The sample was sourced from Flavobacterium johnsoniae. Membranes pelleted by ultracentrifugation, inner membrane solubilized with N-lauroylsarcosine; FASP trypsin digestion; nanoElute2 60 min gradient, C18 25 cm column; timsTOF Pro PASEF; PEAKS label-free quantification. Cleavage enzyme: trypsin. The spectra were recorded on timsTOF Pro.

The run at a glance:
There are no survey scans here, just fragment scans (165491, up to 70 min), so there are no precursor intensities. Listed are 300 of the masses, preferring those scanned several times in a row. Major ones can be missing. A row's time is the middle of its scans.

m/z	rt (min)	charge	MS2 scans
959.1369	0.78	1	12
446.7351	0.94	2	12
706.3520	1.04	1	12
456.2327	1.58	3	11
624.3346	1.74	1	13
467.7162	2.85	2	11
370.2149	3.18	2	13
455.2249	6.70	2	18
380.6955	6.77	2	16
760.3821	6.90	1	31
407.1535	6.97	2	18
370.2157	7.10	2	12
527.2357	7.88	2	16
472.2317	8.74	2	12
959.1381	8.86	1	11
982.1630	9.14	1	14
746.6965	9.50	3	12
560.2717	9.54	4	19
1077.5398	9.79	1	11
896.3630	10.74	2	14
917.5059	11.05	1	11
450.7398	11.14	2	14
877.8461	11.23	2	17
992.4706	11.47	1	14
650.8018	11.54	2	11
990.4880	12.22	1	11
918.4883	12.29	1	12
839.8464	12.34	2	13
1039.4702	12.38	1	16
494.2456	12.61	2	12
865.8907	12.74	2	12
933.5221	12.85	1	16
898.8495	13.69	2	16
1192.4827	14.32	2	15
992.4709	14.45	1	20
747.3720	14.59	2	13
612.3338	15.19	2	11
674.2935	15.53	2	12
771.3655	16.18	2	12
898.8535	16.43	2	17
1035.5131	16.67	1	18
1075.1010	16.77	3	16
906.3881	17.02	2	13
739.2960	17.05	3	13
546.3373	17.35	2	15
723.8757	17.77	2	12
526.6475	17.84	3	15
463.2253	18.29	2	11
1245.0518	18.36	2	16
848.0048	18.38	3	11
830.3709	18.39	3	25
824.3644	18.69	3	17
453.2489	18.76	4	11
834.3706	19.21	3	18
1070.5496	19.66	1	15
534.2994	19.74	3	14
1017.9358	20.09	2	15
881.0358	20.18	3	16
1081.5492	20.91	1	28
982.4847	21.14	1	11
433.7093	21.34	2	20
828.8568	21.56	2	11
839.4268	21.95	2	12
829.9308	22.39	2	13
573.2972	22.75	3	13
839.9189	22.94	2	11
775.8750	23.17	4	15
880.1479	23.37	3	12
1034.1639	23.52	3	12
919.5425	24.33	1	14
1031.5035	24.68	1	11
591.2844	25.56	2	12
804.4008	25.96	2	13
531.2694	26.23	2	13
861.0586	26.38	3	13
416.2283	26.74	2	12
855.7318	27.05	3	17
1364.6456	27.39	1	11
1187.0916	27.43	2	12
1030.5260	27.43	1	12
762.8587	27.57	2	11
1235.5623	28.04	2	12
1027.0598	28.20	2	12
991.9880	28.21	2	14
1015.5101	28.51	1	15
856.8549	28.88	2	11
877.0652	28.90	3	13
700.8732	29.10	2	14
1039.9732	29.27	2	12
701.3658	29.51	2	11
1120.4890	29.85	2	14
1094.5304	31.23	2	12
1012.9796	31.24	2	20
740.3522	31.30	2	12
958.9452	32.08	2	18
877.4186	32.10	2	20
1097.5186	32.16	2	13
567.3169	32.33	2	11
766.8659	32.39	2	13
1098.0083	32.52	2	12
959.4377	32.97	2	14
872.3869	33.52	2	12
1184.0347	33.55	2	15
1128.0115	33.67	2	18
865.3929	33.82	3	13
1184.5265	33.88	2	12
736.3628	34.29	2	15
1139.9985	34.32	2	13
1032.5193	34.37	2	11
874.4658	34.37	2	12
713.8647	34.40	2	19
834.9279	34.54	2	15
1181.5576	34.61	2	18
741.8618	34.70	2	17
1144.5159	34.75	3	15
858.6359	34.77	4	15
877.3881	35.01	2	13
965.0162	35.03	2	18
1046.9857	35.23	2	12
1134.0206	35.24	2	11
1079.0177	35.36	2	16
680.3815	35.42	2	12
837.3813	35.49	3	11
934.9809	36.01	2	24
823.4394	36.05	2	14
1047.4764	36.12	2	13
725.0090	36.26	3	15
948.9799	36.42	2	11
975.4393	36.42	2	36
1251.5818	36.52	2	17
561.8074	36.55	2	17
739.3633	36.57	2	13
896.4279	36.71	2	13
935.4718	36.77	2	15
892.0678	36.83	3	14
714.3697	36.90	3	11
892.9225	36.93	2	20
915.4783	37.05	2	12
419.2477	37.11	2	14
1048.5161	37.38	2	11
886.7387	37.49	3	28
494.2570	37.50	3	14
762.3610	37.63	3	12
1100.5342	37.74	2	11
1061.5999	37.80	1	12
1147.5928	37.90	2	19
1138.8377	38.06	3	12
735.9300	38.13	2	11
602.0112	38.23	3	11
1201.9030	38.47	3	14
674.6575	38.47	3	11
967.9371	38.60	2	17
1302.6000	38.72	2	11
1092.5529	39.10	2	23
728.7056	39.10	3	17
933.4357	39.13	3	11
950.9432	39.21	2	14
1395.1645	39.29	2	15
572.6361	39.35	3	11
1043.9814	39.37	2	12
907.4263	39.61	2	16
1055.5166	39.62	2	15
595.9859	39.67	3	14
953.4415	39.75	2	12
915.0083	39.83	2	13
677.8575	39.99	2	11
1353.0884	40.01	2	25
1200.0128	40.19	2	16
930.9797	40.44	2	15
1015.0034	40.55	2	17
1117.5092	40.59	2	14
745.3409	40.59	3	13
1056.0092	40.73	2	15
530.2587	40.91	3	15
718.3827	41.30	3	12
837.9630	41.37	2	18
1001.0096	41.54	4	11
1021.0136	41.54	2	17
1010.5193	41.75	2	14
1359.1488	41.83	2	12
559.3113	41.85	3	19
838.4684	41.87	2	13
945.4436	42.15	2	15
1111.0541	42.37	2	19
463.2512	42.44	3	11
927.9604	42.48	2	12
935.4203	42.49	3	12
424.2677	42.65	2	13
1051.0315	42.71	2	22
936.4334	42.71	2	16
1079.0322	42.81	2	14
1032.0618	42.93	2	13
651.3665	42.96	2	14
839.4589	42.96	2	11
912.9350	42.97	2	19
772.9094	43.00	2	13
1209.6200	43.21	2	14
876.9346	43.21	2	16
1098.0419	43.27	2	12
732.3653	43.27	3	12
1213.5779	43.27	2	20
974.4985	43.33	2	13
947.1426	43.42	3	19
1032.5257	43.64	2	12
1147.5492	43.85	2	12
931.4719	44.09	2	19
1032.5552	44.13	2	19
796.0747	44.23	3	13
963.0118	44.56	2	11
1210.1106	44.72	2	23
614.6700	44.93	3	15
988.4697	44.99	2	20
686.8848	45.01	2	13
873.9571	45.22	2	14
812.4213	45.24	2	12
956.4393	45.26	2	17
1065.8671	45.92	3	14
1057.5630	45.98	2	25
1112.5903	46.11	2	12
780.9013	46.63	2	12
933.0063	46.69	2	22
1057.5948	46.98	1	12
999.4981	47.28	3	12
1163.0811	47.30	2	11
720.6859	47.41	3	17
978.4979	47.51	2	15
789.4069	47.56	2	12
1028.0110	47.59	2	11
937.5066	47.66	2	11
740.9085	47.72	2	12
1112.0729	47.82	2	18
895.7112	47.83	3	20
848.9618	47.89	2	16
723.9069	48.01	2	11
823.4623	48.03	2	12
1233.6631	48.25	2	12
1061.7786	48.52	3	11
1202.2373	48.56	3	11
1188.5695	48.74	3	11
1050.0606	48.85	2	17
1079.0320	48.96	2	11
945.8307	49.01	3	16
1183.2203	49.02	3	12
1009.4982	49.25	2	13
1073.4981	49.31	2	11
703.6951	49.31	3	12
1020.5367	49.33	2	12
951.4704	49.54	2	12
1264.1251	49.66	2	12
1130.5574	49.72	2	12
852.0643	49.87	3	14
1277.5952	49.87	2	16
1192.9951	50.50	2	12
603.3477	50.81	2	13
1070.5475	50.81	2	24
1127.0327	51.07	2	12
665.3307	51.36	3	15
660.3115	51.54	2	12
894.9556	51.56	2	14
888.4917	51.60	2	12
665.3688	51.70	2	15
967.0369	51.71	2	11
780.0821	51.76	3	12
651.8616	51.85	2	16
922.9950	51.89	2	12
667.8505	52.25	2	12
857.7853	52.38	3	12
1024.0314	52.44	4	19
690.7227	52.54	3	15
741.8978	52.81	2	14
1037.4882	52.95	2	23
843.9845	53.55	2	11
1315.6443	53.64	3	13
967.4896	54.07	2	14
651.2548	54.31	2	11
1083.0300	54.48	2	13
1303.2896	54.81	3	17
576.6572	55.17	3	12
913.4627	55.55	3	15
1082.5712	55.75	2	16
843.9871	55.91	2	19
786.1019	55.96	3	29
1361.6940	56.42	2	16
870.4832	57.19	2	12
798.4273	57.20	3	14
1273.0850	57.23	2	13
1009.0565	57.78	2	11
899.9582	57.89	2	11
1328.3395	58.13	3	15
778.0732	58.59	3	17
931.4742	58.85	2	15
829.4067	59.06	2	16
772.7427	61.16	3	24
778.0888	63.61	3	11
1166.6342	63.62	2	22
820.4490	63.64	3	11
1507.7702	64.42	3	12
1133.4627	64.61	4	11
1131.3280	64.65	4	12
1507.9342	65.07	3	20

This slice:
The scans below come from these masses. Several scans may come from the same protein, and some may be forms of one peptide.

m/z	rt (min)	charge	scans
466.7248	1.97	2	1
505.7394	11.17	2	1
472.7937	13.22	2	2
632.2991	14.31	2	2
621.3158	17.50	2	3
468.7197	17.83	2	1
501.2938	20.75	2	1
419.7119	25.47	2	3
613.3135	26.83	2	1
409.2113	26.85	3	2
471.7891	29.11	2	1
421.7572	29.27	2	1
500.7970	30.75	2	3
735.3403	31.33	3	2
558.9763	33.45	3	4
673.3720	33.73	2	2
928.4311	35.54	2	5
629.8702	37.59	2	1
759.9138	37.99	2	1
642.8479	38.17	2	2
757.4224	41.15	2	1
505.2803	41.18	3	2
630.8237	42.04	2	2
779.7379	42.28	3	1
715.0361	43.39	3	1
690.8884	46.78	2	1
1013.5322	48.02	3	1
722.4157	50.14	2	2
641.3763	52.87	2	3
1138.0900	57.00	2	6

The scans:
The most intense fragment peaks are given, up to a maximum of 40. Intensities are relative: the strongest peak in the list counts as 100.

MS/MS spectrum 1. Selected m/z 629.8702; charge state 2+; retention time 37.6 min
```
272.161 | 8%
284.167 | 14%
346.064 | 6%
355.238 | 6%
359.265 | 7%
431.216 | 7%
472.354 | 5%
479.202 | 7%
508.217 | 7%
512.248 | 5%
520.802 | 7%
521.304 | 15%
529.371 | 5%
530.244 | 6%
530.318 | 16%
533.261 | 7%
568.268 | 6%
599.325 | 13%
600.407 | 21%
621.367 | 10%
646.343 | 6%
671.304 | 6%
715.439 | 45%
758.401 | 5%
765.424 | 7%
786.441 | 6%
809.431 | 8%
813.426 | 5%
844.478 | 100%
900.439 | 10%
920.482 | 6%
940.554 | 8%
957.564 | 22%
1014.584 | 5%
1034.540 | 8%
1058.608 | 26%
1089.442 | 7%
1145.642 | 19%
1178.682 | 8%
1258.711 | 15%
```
Fragment ions:
* 359.265 = y3
* 472.354 = y4
* 529.371 = y5
* 600.407 = y6
* 715.439 = y7
* 844.478 = y8
* 957.564 = y9
* 1058.608 = y10
* 1145.642 = y11
* 520.802 = y10-H2O++
* 431.216 = STLE internal
Peptide call: LSTLEDAGIIVK
Reliability: very strong, 99%
Not ruled out: none close
Protein: Transcriptional regulator, HxlR family (Fjoh_3099, A5FFA8)

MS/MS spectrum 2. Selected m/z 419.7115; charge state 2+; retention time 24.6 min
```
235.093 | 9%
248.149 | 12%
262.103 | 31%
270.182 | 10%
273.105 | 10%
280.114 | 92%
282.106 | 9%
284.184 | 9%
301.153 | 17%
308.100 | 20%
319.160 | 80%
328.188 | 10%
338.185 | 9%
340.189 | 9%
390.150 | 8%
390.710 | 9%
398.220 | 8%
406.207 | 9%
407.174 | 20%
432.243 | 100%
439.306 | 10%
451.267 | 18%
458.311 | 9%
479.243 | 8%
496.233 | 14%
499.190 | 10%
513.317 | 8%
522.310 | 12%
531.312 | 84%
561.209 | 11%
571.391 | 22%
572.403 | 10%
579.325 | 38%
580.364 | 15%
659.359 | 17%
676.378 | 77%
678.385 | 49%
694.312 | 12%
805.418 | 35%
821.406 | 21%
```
Fragment ions:
* 319.160 = y3
* 432.243 = y4
* 531.312 = y5
* 678.385 = y6
* 407.174 = b3
* 301.153 = y3-H2O
* 280.114 = a2
* 328.188 = VID internal
Peptide call: C(+57.02)FVIDGK
Reliability: very strong, 99%
Not ruled out: none close
Protein: Probable alpha-L-glutamate ligase (SAMN05444388_105330, A0A1M5PDZ4)
Another precursor seems to contribute: IIKPEPGAIYR, charge 3, m/z 419.58; its peaks: y3 451.267, y5 579.325, y6 676.378, y7 805.418

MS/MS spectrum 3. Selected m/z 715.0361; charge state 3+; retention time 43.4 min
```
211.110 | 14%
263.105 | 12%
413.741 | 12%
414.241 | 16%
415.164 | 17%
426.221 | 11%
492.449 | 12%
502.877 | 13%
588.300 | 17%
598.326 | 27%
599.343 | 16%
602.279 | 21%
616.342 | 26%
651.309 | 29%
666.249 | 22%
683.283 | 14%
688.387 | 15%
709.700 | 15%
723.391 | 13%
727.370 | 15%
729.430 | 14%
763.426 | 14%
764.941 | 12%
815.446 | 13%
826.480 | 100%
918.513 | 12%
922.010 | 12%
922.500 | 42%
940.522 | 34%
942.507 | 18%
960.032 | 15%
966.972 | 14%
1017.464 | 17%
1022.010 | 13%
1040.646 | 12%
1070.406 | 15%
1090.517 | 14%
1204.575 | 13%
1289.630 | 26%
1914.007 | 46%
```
Fragment ions:
* 616.342 = y5
* 729.430 = y6
* 826.480 = y7
* 413.741 = y7++
* 940.522 = y8
* 922.010 = y15++
* 1914.007 = y16
* 415.164 = b4
* 1090.517 = b9
* 763.426 = y13-NH3++
* 683.283 = b6-NH3
Peptide call: NDANWVKFDINPIQNNIK
Reliability: strong, 90%
Not ruled out: none close
Protein: Probable alpha-L-glutamate ligase (SAMN05444388_105330, A0A1M5PDZ4)

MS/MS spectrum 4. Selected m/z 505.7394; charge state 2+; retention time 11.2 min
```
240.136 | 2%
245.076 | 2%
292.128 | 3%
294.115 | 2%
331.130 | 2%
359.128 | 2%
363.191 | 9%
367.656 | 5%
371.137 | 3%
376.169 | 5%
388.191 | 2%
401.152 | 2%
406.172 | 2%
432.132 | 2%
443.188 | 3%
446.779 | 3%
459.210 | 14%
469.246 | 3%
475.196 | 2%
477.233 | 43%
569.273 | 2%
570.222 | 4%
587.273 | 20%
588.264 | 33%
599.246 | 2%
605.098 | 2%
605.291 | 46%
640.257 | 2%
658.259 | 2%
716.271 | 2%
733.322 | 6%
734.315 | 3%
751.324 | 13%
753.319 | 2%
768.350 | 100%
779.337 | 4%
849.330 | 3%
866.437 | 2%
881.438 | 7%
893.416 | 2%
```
Fragment ions:
* 363.191 = y3
* 477.233 = y4
* 605.291 = y5
* 768.350 = y6
* 881.438 = y7
* 587.273 = y5-H2O
* 588.264 = y5-NH3
* 751.324 = y6-NH3
* 376.169 = y6-NH3++
* 388.191 = b3-H2O
* 292.128 = YQ internal
* 406.172 = YQN internal
Peptide call: ELYQNSEK
Reliability: very strong, 99%
Not ruled out: none close
Protein: Probable alpha-L-glutamate ligase (SAMN05444388_105330, A0A1M5PDZ4)

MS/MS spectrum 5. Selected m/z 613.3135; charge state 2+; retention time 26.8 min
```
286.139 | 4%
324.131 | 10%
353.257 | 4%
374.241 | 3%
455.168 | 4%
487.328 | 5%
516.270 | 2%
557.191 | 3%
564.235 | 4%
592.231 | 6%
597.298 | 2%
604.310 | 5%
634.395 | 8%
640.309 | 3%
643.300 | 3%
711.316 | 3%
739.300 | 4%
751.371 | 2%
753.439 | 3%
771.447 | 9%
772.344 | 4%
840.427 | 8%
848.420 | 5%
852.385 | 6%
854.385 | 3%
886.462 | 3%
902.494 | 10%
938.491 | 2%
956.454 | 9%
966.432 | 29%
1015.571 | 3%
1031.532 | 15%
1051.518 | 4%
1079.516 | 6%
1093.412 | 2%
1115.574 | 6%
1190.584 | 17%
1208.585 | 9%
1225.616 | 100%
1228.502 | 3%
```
Fragment ions:
* 374.241 = y3
* 487.328 = y4
* 634.395 = y5
* 771.447 = y6
* 902.494 = y7
* 1031.532 = y8
* 516.270 = y8++
* 324.131 = b3
* 455.168 = b4
* 592.231 = b5
* 739.300 = b6
* 852.385 = b7
* 966.432 = b8
* 1079.516 = b9
* 564.235 = a5
* 1051.518 = a9
* 604.310 = precursor-H2O++
* 1225.616 = precursor
Peptide call: GHEMHFLNIK
Reliability: very strong, 99%
Not ruled out: none close
Protein: Probable alpha-L-glutamate ligase (SAMN05444388_105330, A0A1M5PDZ4)

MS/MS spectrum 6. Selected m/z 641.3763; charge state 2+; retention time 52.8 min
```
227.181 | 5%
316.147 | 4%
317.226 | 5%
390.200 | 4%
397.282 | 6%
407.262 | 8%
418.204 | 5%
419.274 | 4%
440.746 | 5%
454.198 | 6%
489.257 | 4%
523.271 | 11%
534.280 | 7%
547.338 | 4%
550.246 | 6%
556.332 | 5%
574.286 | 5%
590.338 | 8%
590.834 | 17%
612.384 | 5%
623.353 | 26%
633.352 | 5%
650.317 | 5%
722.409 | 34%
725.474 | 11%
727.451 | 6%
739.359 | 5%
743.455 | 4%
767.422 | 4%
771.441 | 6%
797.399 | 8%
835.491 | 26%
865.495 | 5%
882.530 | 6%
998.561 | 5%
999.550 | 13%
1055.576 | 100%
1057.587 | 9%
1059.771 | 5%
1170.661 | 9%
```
Fragment ions:
* 407.262 = y3
* 722.409 = y6
* 835.491 = y7
* 998.561 = y8
* 1055.576 = y9
Peptide call: LIGYLVTDFIK
Reliability: very strong, 99%
Not ruled out: none close
Protein: Arginase (BKM63_22045, A0A1J7BLI7)

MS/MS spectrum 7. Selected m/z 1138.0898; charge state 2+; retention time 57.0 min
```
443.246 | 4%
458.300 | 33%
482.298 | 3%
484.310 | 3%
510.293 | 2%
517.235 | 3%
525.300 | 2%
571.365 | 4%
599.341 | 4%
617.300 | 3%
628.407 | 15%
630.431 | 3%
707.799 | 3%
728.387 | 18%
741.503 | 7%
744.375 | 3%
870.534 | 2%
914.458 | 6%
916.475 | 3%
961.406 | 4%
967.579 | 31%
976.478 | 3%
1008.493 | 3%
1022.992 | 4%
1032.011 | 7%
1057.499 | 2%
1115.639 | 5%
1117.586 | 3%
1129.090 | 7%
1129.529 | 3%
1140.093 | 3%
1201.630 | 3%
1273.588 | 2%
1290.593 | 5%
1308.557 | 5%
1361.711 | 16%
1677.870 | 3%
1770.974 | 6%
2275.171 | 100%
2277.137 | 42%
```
Fragment ions:
* 458.300 = y4
* 628.407 = y6
* 870.534 = y8
* 967.579 = y9
* 1361.711 = y12
* 1032.011 = y18++
* 599.341 = b6
* 728.387 = b7
* 914.458 = b8
* 1022.992 = y18-H2O++
* 1290.593 = b11-H2O
* 1129.090 = precursor-H2O++
* 2275.171 = precursor
* 510.293 = PELGI internal
Peptide call: VILGSEEWC(+57.02)SFPELGIPTIK
Reliability: strong, 90%
Not ruled out: none close
Protein: Probable alpha-L-glutamate ligase (SAMN05444388_105330, A0A1M5PDZ4)

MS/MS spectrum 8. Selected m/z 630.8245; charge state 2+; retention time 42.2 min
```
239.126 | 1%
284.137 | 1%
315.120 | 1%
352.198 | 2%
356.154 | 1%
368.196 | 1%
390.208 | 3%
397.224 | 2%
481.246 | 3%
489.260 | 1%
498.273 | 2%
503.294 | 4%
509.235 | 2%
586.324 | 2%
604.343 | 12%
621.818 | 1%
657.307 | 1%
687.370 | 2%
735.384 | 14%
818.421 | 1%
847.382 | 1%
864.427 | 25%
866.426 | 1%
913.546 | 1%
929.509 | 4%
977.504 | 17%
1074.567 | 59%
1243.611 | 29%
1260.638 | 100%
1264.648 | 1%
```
Fragment ions:
* 390.208 = y3
* 503.294 = y4
* 604.343 = y5
* 735.384 = y6
* 368.196 = y6++
* 864.427 = y7
* 977.504 = y8
* 489.260 = y8++
* 1074.567 = y9
* 284.137 = b2
* 397.224 = b3
* 657.307 = b5
* 621.818 = precursor-H2O++
* 1260.638 = precursor
Peptide call: WPIEMTLTNR
Reliability: very strong, 99%
Not ruled out: none close
Protein: Probable alpha-L-glutamate ligase (SAMN05444388_105330, A0A1M5PDZ4)

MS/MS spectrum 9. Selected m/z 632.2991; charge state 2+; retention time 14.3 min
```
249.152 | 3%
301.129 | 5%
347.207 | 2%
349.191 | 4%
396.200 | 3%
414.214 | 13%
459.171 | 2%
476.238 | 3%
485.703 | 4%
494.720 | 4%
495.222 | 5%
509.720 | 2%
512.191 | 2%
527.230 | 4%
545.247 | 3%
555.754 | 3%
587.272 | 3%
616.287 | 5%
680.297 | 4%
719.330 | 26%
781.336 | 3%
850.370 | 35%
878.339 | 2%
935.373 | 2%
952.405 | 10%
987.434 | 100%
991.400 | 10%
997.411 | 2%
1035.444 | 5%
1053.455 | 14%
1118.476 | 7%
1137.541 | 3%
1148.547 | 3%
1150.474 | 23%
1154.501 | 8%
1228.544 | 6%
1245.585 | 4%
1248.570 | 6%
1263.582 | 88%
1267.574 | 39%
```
Fragment ions:
* 347.207 = y3
* 476.238 = y4
* 719.330 = y6
* 850.370 = y7
* 987.434 = y8
* 1150.474 = y9
* 414.214 = b3
* 545.247 = b4
* 494.720 = b8++
* 587.272 = y5-H2O
* 396.200 = b3-H2O
* 485.703 = b8-H2O++
* 1263.582 = precursor
* 301.129 = YH internal
* 512.191 = HMNE internal
Peptide call: IYHMNEEATR
Reliability: very strong, 99%
Not ruled out: none close
Protein: DUF4254 domain-containing protein (SAMN05444388_101901, A0A1M6PUS6)

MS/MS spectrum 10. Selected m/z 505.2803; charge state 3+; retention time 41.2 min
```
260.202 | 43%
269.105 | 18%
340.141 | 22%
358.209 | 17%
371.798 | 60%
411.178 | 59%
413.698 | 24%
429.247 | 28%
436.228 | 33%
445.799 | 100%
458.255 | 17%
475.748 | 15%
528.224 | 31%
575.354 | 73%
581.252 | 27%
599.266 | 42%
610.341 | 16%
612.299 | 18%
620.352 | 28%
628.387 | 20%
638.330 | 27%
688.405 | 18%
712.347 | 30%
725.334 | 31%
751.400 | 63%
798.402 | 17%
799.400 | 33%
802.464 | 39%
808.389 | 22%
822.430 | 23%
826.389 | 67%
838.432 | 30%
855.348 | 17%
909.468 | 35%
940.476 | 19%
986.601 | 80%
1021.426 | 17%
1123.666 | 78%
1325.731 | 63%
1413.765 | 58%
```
Fragment ions:
* 260.202 = y2
* 575.354 = y5
* 986.601 = y9
* 1123.666 = y10
* 1325.731 = y12
* 528.224 = b5
* 599.266 = b6
* 712.347 = b7
* 826.389 = b8
* 413.698 = b8++
* 581.252 = b6-H2O
* 808.389 = b8-H2O
* 429.247 = IAPF internal
* 436.228 = HAIN internal
Peptide call: TSAMHAINIAPFIK
Reliability: very strong, 99%
Not ruled out: none close
Protein: Probable alpha-L-glutamate ligase (SAMN05444388_105330, A0A1M5PDZ4)

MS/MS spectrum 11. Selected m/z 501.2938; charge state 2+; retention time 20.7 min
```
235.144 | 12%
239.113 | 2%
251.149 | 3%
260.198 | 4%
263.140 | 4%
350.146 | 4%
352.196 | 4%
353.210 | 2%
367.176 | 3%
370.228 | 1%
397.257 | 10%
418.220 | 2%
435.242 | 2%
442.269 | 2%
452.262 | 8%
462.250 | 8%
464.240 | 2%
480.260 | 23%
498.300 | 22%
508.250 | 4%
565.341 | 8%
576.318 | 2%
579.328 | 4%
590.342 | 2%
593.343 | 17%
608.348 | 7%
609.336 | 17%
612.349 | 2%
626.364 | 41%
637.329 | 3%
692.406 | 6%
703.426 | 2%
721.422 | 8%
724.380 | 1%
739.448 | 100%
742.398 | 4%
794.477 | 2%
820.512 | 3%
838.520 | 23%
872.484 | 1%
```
Fragment ions:
* 260.198 = y2
* 397.257 = y3
* 498.300 = y4
* 626.364 = y5
* 739.448 = y6
* 370.228 = y6++
* 838.520 = y7
* 263.140 = b2
* 742.398 = b6
* 608.348 = y5-H2O
* 609.336 = y5-NH3
* 820.512 = y7-H2O
* 724.380 = b6-H2O
* 235.144 = a2
* 239.113 = TH internal
* 251.149 = HL internal
* 367.176 = QTH internal
* 442.269 = VIQT internal
* 480.260 = IQTH internal
Peptide call: YVIQTHLK
Reliability: very strong, 99%
Not ruled out: none close
Protein: Probable alpha-L-glutamate ligase (SAMN05444388_105330, A0A1M5PDZ4)

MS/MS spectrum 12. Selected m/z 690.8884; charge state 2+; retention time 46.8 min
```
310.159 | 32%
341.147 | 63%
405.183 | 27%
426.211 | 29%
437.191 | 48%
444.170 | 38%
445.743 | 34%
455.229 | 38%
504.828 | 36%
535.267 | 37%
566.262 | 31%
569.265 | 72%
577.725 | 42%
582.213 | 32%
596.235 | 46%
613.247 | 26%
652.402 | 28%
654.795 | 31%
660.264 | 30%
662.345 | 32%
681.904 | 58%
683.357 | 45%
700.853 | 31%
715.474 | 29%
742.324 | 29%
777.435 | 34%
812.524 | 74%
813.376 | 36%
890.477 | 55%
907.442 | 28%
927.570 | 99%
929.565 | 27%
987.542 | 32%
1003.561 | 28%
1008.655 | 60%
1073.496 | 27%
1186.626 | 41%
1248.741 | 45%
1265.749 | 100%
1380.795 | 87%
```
Fragment ions:
* 715.474 = y7
* 812.524 = y8
* 1265.749 = y12
* 341.147 = b3
* 569.265 = b5
* 907.442 = b9
* 1248.741 = y12-NH3
Peptide call: DPQIDPVAALTLK
Reliability: strong, 90%
Not ruled out: none close
Protein: DUF4254 domain-containing protein (SAMN05444388_101901, A0A1M6PUS6)

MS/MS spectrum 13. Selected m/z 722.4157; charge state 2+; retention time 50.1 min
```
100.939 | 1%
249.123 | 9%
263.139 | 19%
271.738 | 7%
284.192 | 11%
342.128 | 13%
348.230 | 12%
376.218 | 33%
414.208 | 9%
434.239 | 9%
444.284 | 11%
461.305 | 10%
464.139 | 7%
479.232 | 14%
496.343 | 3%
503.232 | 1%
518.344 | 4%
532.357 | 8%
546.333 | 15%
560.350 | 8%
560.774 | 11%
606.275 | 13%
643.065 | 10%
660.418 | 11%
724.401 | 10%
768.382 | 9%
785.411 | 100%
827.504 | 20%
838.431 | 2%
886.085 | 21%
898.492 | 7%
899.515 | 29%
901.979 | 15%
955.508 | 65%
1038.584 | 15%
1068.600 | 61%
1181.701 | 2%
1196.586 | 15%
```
Fragment ions:
* 785.411 = y7
* 898.492 = y8
* 955.508 = y9
* 1068.600 = y10
* 1181.701 = y11
* 263.139 = b2
* 376.218 = b3
* 546.333 = b5
* 768.382 = y7-NH3
* 348.230 = a3
* 342.128 = PED internal
Peptide call: YVLLGIPEDIGVR
Reliability: strong, 90%
Not ruled out: none close
Protein: Arginase (BKM63_22045, A0A1J7BLI7)

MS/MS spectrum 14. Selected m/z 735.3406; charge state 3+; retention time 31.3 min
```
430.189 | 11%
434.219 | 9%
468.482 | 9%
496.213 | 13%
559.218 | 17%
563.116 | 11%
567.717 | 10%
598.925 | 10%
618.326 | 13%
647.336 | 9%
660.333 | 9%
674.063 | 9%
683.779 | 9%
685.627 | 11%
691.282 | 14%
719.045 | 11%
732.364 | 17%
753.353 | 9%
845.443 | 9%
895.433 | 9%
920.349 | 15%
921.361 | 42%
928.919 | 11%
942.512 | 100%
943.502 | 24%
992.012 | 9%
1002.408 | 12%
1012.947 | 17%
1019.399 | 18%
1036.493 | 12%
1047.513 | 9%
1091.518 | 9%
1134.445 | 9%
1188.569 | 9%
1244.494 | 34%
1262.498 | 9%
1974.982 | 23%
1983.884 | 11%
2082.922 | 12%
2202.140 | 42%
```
Fragment ions:
* 618.326 = y5
* 732.364 = y6
* 845.443 = y7
* 942.512 = y8
* 691.282 = b5
* 920.349 = b7
* 1134.445 = b9
* 567.717 = b9++
* 1262.498 = b10
* 559.218 = b9-NH3++
* 1244.494 = b10-H2O
Peptide call: DYHQFDNVDQPINNPYPK
Reliability: strong, 90%
Not ruled out: none close
Protein: DUF4254 domain-containing protein (SAMN05444388_101901, A0A1M6PUS6)

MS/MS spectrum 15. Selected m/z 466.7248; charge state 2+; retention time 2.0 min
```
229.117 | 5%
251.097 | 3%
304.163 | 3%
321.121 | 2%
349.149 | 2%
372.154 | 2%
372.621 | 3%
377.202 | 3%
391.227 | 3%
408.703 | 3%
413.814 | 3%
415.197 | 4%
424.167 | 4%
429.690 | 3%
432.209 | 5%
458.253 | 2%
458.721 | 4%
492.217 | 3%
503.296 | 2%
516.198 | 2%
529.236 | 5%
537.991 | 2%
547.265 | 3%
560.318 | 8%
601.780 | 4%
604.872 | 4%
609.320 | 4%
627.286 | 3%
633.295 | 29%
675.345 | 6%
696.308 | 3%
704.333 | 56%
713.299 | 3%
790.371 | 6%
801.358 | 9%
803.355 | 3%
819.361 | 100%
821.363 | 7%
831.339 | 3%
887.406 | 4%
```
Fragment ions:
* 304.163 = y2
* 633.295 = y5
* 704.333 = y6
* 819.361 = y7
* 229.117 = b2
* 415.197 = y3-NH3
* 529.236 = y4-NH3
* 372.154 = NQE internal
Peptide call: IDASNQER
Reliability: very strong, 99%
Not ruled out: none close
Protein: DUF4254 domain-containing protein (SAMN05444388_101901, A0A1M6PUS6)

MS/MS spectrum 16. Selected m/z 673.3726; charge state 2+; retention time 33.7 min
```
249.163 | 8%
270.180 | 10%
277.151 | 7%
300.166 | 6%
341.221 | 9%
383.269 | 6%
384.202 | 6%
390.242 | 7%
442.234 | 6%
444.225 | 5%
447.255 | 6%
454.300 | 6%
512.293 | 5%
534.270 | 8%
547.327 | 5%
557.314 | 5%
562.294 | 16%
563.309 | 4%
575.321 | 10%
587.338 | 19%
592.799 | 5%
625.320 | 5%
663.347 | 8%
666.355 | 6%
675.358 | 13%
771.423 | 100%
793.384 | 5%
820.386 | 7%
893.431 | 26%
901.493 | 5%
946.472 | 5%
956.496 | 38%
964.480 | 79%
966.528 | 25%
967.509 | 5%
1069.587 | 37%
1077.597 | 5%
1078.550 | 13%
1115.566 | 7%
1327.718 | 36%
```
Fragment ions:
* 587.338 = y5
* 771.423 = y7
* 956.496 = y9
* 1069.587 = y10
* 277.151 = b2
* 390.242 = b3
* 447.255 = b4
* 575.321 = b5
* 557.314 = b5-H2O
* 249.163 = a2
* 625.320 = PSPETL internal
Peptide call: YLLGQPSPETLK
Reliability: strong, 90%
Not ruled out: none close
Protein: Probable alpha-L-glutamate ligase (SAMN05444388_105330, A0A1M5PDZ4)
Another precursor seems to contribute: GVIIATETPNGFK, charge 2, m/z 673.87; its peaks: b3 270.180, b5 454.300, y5 562.294, y6 663.347, y8 893.431

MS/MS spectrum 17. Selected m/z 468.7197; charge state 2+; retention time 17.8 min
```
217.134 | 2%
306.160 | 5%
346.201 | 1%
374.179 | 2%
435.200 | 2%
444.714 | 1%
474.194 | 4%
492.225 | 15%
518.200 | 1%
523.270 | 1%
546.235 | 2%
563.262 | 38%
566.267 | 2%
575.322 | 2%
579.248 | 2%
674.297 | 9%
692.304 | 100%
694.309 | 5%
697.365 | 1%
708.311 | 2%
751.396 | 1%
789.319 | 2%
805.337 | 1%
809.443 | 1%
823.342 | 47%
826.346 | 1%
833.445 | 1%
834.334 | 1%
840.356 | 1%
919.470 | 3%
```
Fragment ions:
* 306.160 = y2
* 435.200 = y3
* 492.225 = y4
* 563.262 = y5
* 692.304 = y6
* 823.342 = y7
* 374.179 = b3
* 546.235 = y5-NH3
* 674.297 = y6-H2O
* 805.337 = y7-H2O
Peptide call: IMEAGEMR
Reliability: very strong, 99%
Not ruled out: none close
Protein: Probable alpha-L-glutamate ligase (SAMN05444388_105330, A0A1M5PDZ4)

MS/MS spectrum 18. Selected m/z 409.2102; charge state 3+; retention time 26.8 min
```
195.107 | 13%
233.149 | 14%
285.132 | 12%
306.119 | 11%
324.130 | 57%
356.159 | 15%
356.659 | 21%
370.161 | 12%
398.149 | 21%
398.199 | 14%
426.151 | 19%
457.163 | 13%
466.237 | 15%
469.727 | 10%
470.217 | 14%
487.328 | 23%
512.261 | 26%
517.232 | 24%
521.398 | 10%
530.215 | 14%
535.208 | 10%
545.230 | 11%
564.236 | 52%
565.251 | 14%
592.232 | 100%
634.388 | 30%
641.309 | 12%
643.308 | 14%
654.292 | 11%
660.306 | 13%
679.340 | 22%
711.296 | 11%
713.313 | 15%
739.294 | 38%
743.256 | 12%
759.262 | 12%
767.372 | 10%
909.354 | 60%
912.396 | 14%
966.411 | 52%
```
Same neutral mass as scan 5, at another charge and at about the same time. The peaks in common include that scan's b3, b5, b6, b8, y4 and y5.
Fragment ions:
* 487.328 = y4
* 634.388 = y5
* 324.130 = b3
* 592.232 = b5
* 739.294 = b6
* 966.411 = b8
* 306.119 = b3-H2O
* 564.236 = a5
* 711.296 = a6
* 398.149 = HEM internal
* 512.261 = HFLN internal
* 535.208 = HEMH internal
Peptide call: GHEMHFLNIK
Reliability: strong, 90%
Not ruled out: none close
Protein: Probable alpha-L-glutamate ligase (SAMN05444388_105330, A0A1M5PDZ4)

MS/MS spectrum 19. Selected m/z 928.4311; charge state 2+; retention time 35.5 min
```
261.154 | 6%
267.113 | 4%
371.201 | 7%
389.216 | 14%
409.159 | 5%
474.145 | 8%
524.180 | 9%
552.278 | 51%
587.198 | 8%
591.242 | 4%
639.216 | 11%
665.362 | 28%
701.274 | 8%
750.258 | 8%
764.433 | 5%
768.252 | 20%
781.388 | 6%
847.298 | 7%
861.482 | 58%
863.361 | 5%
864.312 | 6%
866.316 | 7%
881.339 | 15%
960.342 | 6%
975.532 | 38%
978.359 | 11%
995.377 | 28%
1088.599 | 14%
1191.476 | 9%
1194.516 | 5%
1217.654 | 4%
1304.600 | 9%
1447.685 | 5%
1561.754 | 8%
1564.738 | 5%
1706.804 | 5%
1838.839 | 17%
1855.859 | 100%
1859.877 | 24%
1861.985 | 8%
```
Fragment ions:
* 261.154 = y2
* 389.216 = y3
* 552.278 = y4
* 665.362 = y5
* 764.433 = y6
* 861.482 = y7
* 975.532 = y8
* 1088.599 = y9
* 1217.654 = y10
* 1447.685 = y12
* 1561.754 = y13
* 781.388 = y13++
* 409.159 = b3
* 524.180 = b4
* 639.216 = b5
* 768.252 = b6
* 881.339 = b7
* 995.377 = b8
* 1191.476 = b10
* 1304.600 = b11
* 1706.804 = y14-H2O
* 864.312 = b7-NH3
* 978.359 = b8-NH3
* 267.113 = a2
* 1855.859 = precursor
* 474.145 = NDDE internal
Peptide call: MYNDDELNPVLYQNK
Reliability: very strong, 99%
Not ruled out: none close
Protein: DUF4254 domain-containing protein (SAMN05444388_101901, A0A1M6PUS6)

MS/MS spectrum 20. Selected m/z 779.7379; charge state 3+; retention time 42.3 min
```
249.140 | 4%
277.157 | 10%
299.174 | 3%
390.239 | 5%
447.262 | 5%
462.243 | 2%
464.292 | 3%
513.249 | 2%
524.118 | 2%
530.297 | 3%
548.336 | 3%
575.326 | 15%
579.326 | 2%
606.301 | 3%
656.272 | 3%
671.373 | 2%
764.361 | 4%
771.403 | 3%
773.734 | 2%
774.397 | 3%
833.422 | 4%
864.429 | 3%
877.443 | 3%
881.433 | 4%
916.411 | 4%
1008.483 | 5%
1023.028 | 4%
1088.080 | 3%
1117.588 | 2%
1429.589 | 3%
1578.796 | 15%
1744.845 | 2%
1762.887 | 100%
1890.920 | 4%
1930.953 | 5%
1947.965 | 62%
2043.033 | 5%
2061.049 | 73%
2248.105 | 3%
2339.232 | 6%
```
Against scan 16, the neutral mass is about 991.46 Da heavier. The peaks in common include scan 16's b2, b3, b4 and b5. Shifted by that mass: scan 16's y5 to 1578.796 (y13 here), y7 to 1762.887 (y15 here), y9 to 1947.965 (y17 here), y10 to 2061.049 (y18 here).
Fragment ions:
* 881.433 = y7
* 1578.796 = y13
* 833.422 = y14++
* 1762.887 = y15
* 1890.920 = y16
* 1947.965 = y17
* 2061.049 = y18
* 277.157 = b2
* 390.239 = b3
* 447.262 = b4
* 575.326 = b5
* 1744.845 = y15-H2O
* 1930.953 = y17-NH3
* 2043.033 = y18-H2O
* 1023.028 = b18-NH3++
* 773.734 = precursor-H2O+++
* 299.174 = LGQ internal
Peptide call: YLLGQPSPETLKELYQNSEK
Reliability: strong, 90%
Not ruled out: none close
Protein: Probable alpha-L-glutamate ligase (SAMN05444388_105330, A0A1M5PDZ4)

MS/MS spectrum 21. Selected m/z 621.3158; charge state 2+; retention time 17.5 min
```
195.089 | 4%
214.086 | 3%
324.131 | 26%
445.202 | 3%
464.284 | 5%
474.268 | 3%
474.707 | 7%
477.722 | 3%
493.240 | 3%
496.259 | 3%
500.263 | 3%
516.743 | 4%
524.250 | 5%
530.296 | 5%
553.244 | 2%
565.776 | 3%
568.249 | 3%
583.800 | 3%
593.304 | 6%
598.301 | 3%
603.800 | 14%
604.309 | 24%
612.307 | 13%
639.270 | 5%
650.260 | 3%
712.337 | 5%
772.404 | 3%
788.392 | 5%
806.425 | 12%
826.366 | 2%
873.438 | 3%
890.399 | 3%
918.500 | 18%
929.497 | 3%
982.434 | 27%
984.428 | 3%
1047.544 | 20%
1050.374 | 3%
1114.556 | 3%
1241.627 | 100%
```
Compared with scan 5, the neutral mass is about 16.00 Da heavier. Shared peaks include scan 5's b3. Shifted by that mass: scan 5's b8 to 982.434, y7 to 918.500, y8 to 1047.544.
Fragment ions:
* 918.500 = y7
* 1047.544 = y8
* 195.089 = b2
* 324.131 = b3
* 982.434 = b8
* 583.800 = y9-H2O++
* 612.307 = precursor-H2O++
* 1241.627 = precursor
Peptide call: GHEM(+15.99)HFLNIK
Reliability: moderate, 70%
Not ruled out: none close
Protein: Probable alpha-L-glutamate ligase (SAMN05444388_105330, A0A1M5PDZ4), if the peptide is right

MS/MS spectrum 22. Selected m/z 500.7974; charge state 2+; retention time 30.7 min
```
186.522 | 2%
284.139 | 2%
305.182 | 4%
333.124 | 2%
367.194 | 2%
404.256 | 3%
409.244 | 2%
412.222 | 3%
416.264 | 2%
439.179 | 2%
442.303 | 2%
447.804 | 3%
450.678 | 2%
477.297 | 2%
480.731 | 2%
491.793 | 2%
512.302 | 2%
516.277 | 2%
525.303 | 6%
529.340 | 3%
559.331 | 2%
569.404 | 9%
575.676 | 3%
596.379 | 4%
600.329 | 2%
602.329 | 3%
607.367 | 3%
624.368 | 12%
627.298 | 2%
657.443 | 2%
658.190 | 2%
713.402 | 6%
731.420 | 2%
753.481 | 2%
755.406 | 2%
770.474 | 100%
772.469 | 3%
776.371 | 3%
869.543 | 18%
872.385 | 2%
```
Fragment ions:
* 569.404 = y5
* 770.474 = y8
* 869.543 = y9
* 755.406 = b8
* 491.793 = precursor-H2O++
Peptide call: MVGGSPLIVK
Reliability: strong, 90%
Not ruled out: none close
Protein: Probable alpha-L-glutamate ligase (SAMN05444388_105330, A0A1M5PDZ4)

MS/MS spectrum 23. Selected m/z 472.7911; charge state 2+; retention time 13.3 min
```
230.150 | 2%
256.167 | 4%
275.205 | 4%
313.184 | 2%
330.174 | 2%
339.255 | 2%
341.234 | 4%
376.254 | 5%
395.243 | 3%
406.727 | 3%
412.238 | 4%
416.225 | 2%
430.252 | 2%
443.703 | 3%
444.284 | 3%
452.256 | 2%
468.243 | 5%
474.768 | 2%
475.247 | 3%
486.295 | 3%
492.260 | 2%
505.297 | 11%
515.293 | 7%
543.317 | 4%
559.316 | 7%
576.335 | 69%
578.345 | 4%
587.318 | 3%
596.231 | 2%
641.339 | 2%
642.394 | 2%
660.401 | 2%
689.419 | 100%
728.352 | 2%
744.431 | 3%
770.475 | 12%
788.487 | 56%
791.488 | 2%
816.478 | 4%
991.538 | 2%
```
Fragment ions:
* 275.205 = y2
* 376.254 = y3
* 505.297 = y4
* 576.335 = y5
* 689.419 = y6
* 788.487 = y7
* 444.284 = y8++
* 256.167 = b3
* 559.316 = y5-NH3
* 770.475 = y7-H2O
* 230.150 = TK internal
Peptide call: GVVLAETKK
Reliability: very strong, 99%
Not ruled out: none close
Protein: Probable alpha-L-glutamate ligase (SAMN05444388_105330, A0A1M5PDZ4)

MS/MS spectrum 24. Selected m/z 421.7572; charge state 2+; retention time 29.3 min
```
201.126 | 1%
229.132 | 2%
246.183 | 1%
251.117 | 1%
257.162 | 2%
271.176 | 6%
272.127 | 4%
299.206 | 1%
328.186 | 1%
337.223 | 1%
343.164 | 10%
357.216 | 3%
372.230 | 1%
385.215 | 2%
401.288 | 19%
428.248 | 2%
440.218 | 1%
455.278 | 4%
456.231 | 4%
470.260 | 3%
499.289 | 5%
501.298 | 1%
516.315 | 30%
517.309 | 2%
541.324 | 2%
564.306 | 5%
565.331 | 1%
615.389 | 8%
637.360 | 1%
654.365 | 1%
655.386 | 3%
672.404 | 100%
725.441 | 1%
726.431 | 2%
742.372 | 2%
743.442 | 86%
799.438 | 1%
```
Fragment ions:
* 401.288 = y3
* 516.315 = y4
* 615.389 = y5
* 672.404 = y6
* 743.442 = y7
* 271.176 = y2-NH3
* 499.289 = y4-NH3
* 272.127 = GVD internal
* 328.186 = VDI internal
* 343.164 = AGVD internal
Peptide call: VAGVDIIR
Reliability: very strong, 99%
Not ruled out: none close
Protein: Probable alpha-L-glutamate ligase (SAMN05444388_105330, A0A1M5PDZ4)

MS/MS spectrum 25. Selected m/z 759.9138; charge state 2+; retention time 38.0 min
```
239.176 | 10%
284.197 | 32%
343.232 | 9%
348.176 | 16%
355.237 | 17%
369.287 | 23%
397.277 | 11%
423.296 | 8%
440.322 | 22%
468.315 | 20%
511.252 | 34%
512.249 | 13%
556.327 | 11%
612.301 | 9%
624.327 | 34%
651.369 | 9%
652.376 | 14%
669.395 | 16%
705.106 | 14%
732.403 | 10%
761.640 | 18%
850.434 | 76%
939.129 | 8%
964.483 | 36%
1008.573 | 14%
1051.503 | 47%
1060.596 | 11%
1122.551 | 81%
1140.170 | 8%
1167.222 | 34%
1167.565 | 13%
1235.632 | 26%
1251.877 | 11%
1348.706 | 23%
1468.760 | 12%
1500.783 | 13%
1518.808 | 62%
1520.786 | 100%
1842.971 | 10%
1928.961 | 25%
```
Fragment ions:
* 511.252 = y4
* 624.327 = y5
* 850.434 = y7
* 964.483 = y8
* 1051.503 = y9
* 1122.551 = y10
* 1235.632 = y11
* 1348.706 = y12
* 284.197 = b3
* 397.277 = b4
* 468.315 = b5
* 669.395 = b7
* 1008.573 = b10
* 652.376 = b7-NH3
* 369.287 = a4
* 440.322 = a5
* 1518.808 = precursor
* 355.237 = GLLA internal
Peptide call: IGLLASNPELYSNK
Reliability: very strong, 99%
Not ruled out: none close
Protein: Probable alpha-L-glutamate ligase (SAMN05444388_105330, A0A1M5PDZ4)

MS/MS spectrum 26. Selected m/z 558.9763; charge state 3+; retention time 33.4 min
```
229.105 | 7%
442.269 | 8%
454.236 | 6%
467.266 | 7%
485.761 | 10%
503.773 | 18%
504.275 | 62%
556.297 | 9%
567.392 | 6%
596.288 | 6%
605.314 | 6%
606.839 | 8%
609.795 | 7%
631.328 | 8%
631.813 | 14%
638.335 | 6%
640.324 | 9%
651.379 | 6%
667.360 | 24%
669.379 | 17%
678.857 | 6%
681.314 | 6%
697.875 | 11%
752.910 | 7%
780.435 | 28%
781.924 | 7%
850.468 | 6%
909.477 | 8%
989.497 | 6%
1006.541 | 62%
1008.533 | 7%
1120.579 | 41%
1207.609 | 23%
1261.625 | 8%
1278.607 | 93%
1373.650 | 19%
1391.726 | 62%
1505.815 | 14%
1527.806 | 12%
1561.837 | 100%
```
Against scan 25, the neutral mass is about 156.09 Da heavier. Shifted by that mass: scan 25's y4 to 667.360 (y5 here), y5 to 780.435 (y6 here), y7 to 1006.541 (y8 here), y8 to 1120.579 (y9 here), y9 to 1207.609 (y10 here).
Fragment ions:
* 667.360 = y5
* 780.435 = y6
* 909.477 = y7
* 1006.541 = y8
* 503.773 = y8++
* 1120.579 = y9
* 1207.609 = y10
* 1391.726 = y12
* 752.910 = y13++
* 1561.837 = y14
* 989.497 = y8-NH3
* 1261.625 = y11-NH3
* 651.379 = b7-H2O
Peptide call: IGLLASNPELYSNKR
Reliability: very strong, 99%
Not ruled out: none close
Protein: Probable alpha-L-glutamate ligase (SAMN05444388_105330, A0A1M5PDZ4)

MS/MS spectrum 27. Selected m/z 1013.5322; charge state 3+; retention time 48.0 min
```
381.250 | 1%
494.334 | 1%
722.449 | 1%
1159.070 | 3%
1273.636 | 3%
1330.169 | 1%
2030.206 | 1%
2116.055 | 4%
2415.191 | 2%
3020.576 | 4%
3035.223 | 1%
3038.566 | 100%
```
Fragment ions:
* 2116.055 = y21
* 1159.070 = y23++
* 381.250 = b4
* 494.334 = b5
* 722.449 = b7
* 3038.566 = precursor
Peptide call: GPLLLEVNSSPGLEGIEGATNKDVAGEMIK
Reliability: weak, 60%
Not ruled out: none close
Protein: Probable alpha-L-glutamate ligase (SAMN05444388_105330, A0A1M5PDZ4), if the peptide is right

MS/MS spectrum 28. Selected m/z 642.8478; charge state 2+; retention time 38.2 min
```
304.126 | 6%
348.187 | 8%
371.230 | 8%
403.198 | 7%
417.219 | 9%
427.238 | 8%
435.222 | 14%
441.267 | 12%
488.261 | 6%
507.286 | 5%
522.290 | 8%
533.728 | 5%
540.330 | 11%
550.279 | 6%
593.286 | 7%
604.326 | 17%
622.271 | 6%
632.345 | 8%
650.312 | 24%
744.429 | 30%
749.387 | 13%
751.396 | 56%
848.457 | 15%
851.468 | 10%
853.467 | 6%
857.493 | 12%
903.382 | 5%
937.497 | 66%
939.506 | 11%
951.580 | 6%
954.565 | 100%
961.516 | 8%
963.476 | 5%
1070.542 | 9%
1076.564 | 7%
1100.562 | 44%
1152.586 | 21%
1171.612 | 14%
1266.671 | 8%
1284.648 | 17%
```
Fragment ions:
* 604.326 = y5
* 751.396 = y6
* 937.497 = y8
* 1100.562 = y9
* 1171.612 = y10
* 348.187 = b3
* 435.222 = b4
* 417.219 = b4-H2O
Peptide call: LAYSVFEQSIK
Reliability: very strong, 99%
Not ruled out: none close
Protein: DUF4254 domain-containing protein (SAMN05444388_101901, A0A1M6PUS6)

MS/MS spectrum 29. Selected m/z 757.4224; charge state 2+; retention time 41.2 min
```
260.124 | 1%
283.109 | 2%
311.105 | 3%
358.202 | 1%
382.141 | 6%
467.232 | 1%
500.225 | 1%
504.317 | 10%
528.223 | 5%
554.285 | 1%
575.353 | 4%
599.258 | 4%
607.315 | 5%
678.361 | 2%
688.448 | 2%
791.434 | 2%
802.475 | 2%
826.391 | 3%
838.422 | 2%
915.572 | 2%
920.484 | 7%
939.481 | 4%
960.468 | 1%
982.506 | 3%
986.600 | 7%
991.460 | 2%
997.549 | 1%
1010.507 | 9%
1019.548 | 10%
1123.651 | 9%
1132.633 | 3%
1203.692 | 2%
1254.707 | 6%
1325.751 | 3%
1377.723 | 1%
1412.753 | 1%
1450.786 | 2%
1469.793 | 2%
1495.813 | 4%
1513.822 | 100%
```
The same neutral mass as scan 10, at another charge and at about the same time. Recurring here: scan 10's b5, b6, b8, y5, y9, y10 and y12.
Fragment ions:
* 504.317 = y4
* 575.353 = y5
* 688.448 = y6
* 802.475 = y7
* 915.572 = y8
* 986.600 = y9
* 1123.651 = y10
* 1254.707 = y11
* 1325.751 = y12
* 1412.753 = y13
* 260.124 = b3
* 528.223 = b5
* 599.258 = b6
* 826.391 = b8
* 939.481 = b9
* 1010.507 = b10
* 554.285 = b11++
* 500.225 = a5
* 1513.822 = precursor
Peptide call: TSAMHAINIAPFIK
Reliability: strong, 90%
Not ruled out: none close
Protein: Probable alpha-L-glutamate ligase (SAMN05444388_105330, A0A1M5PDZ4)
Another precursor seems to contribute: M(+15.99)YAIVEIAGQQFK, charge 2, m/z 757.39; its peaks: b2 311.105, b3 382.141, y5 607.315, y6 678.361, y8 920.484, y9 1019.548, y10 1132.633

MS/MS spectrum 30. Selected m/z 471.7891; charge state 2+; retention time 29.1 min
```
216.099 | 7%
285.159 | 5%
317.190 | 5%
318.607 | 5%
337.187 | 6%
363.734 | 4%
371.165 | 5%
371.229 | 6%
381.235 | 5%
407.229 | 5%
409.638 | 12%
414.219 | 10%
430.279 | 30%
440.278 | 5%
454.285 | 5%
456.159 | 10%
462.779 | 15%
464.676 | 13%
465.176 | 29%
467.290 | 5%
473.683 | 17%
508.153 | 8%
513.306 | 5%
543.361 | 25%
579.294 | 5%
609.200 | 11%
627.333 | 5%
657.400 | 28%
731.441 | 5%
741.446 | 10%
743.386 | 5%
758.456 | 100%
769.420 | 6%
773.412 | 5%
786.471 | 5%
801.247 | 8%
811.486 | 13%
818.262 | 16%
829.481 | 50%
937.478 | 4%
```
Fragment ions:
* 317.190 = y3
* 430.279 = y4
* 543.361 = y5
* 657.400 = y6
* 758.456 = y7
* 829.481 = y8
* 513.306 = b5
* 811.486 = y8-H2O
* 462.779 = precursor-H2O++
* 216.099 = TN internal
Peptide call: IATNILAAR
Reliability: very strong, 99%
Not ruled out: none close
Protein: Transcriptional regulator, HxlR family (Fjoh_3099, A5FFA8)

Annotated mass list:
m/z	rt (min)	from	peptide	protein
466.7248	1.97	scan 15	IDASNQER	DUF4254 domain-containing protein (A0A1M6PUS6)
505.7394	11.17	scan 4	ELYQNSEK	Probable alpha-L-glutamate ligase (A0A1M5PDZ4)
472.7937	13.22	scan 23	GVVLAETKK	Probable alpha-L-glutamate ligase (A0A1M5PDZ4)
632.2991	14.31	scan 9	IYHMNEEATR	DUF4254 domain-containing protein (A0A1M6PUS6)
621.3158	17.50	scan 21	GHEM(+15.99)HFLNIK (uncertain)	Probable alpha-L-glutamate ligase (A0A1M5PDZ4), if the peptide is right
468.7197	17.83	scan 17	IMEAGEMR	Probable alpha-L-glutamate ligase (A0A1M5PDZ4)
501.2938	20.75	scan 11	YVIQTHLK	Probable alpha-L-glutamate ligase (A0A1M5PDZ4)
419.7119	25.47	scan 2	C(+57.02)FVIDGK	Probable alpha-L-glutamate ligase (A0A1M5PDZ4)
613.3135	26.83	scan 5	GHEMHFLNIK	Probable alpha-L-glutamate ligase (A0A1M5PDZ4)
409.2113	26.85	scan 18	GHEMHFLNIK	Probable alpha-L-glutamate ligase (A0A1M5PDZ4)
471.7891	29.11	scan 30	IATNILAAR	Transcriptional regulator, HxlR family (A5FFA8)
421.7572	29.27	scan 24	VAGVDIIR	Probable alpha-L-glutamate ligase (A0A1M5PDZ4)
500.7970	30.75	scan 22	MVGGSPLIVK	Probable alpha-L-glutamate ligase (A0A1M5PDZ4)
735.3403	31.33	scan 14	DYHQFDNVDQPINNPYPK	DUF4254 domain-containing protein (A0A1M6PUS6)
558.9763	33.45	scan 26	IGLLASNPELYSNKR	Probable alpha-L-glutamate ligase (A0A1M5PDZ4)
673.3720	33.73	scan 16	YLLGQPSPETLK	Probable alpha-L-glutamate ligase (A0A1M5PDZ4)
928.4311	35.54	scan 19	MYNDDELNPVLYQNK	DUF4254 domain-containing protein (A0A1M6PUS6)
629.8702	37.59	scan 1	LSTLEDAGIIVK	Transcriptional regulator, HxlR family (A5FFA8)
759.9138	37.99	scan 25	IGLLASNPELYSNK	Probable alpha-L-glutamate ligase (A0A1M5PDZ4)
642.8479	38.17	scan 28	LAYSVFEQSIK	DUF4254 domain-containing protein (A0A1M6PUS6)
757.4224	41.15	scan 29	TSAMHAINIAPFIK	Probable alpha-L-glutamate ligase (A0A1M5PDZ4)
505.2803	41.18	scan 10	TSAMHAINIAPFIK	Probable alpha-L-glutamate ligase (A0A1M5PDZ4)
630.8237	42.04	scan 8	WPIEMTLTNR	Probable alpha-L-glutamate ligase (A0A1M5PDZ4)
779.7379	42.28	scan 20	YLLGQPSPETLKELYQNSEK	Probable alpha-L-glutamate ligase (A0A1M5PDZ4)
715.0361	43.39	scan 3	NDANWVKFDINPIQNNIK	Probable alpha-L-glutamate ligase (A0A1M5PDZ4)
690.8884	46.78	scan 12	DPQIDPVAALTLK	DUF4254 domain-containing protein (A0A1M6PUS6)
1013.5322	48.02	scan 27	GPLLLEVNSSPGLEGIEGATNKDVAGEMIK (uncertain)	Probable alpha-L-glutamate ligase (A0A1M5PDZ4), if the peptide is right
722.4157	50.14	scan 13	YVLLGIPEDIGVR	Arginase (A0A1J7BLI7)
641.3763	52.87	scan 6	LIGYLVTDFIK	Arginase (A0A1J7BLI7)
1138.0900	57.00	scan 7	VILGSEEWC(+57.02)SFPELGIPTIK	Probable alpha-L-glutamate ligase (A0A1M5PDZ4)

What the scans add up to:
- Scans 1 and 30: 2 peptides of Transcriptional regulator, HxlR family (Fjoh_3099, A5FFA8). These scans cover residues 56-76 of its 147 residues.
- Scans 2, 3, 4, 5, 7, 8, 10, 11, 16, 17, 18, 20, 22, 23, 24, 25, 26 and 29: 16 peptides of Probable alpha-L-glutamate ligase (SAMN05444388_105330, A0A1M5PDZ4). These scans cover residues 6-25, 34-65, 91-98, 104-113, 139-158, 165-197, 295-304, 313-321, 353-359 and 407-414 of its 455 residues. Scans 21 and 27 may belong here too.
- Scans 6 and 13: 2 peptides of Arginase (BKM63_22045, A0A1J7BLI7). These scans cover residues 49-61 and 329-339 of its 348 residues.
- Scans 9, 12, 14, 15, 19 and 28: 6 peptides of DUF4254 domain-containing protein (SAMN05444388_101901, A0A1M6PUS6). These scans cover residues 5-33, 59-71, 74-81, 126-135 and 186-200 of its 201 residues.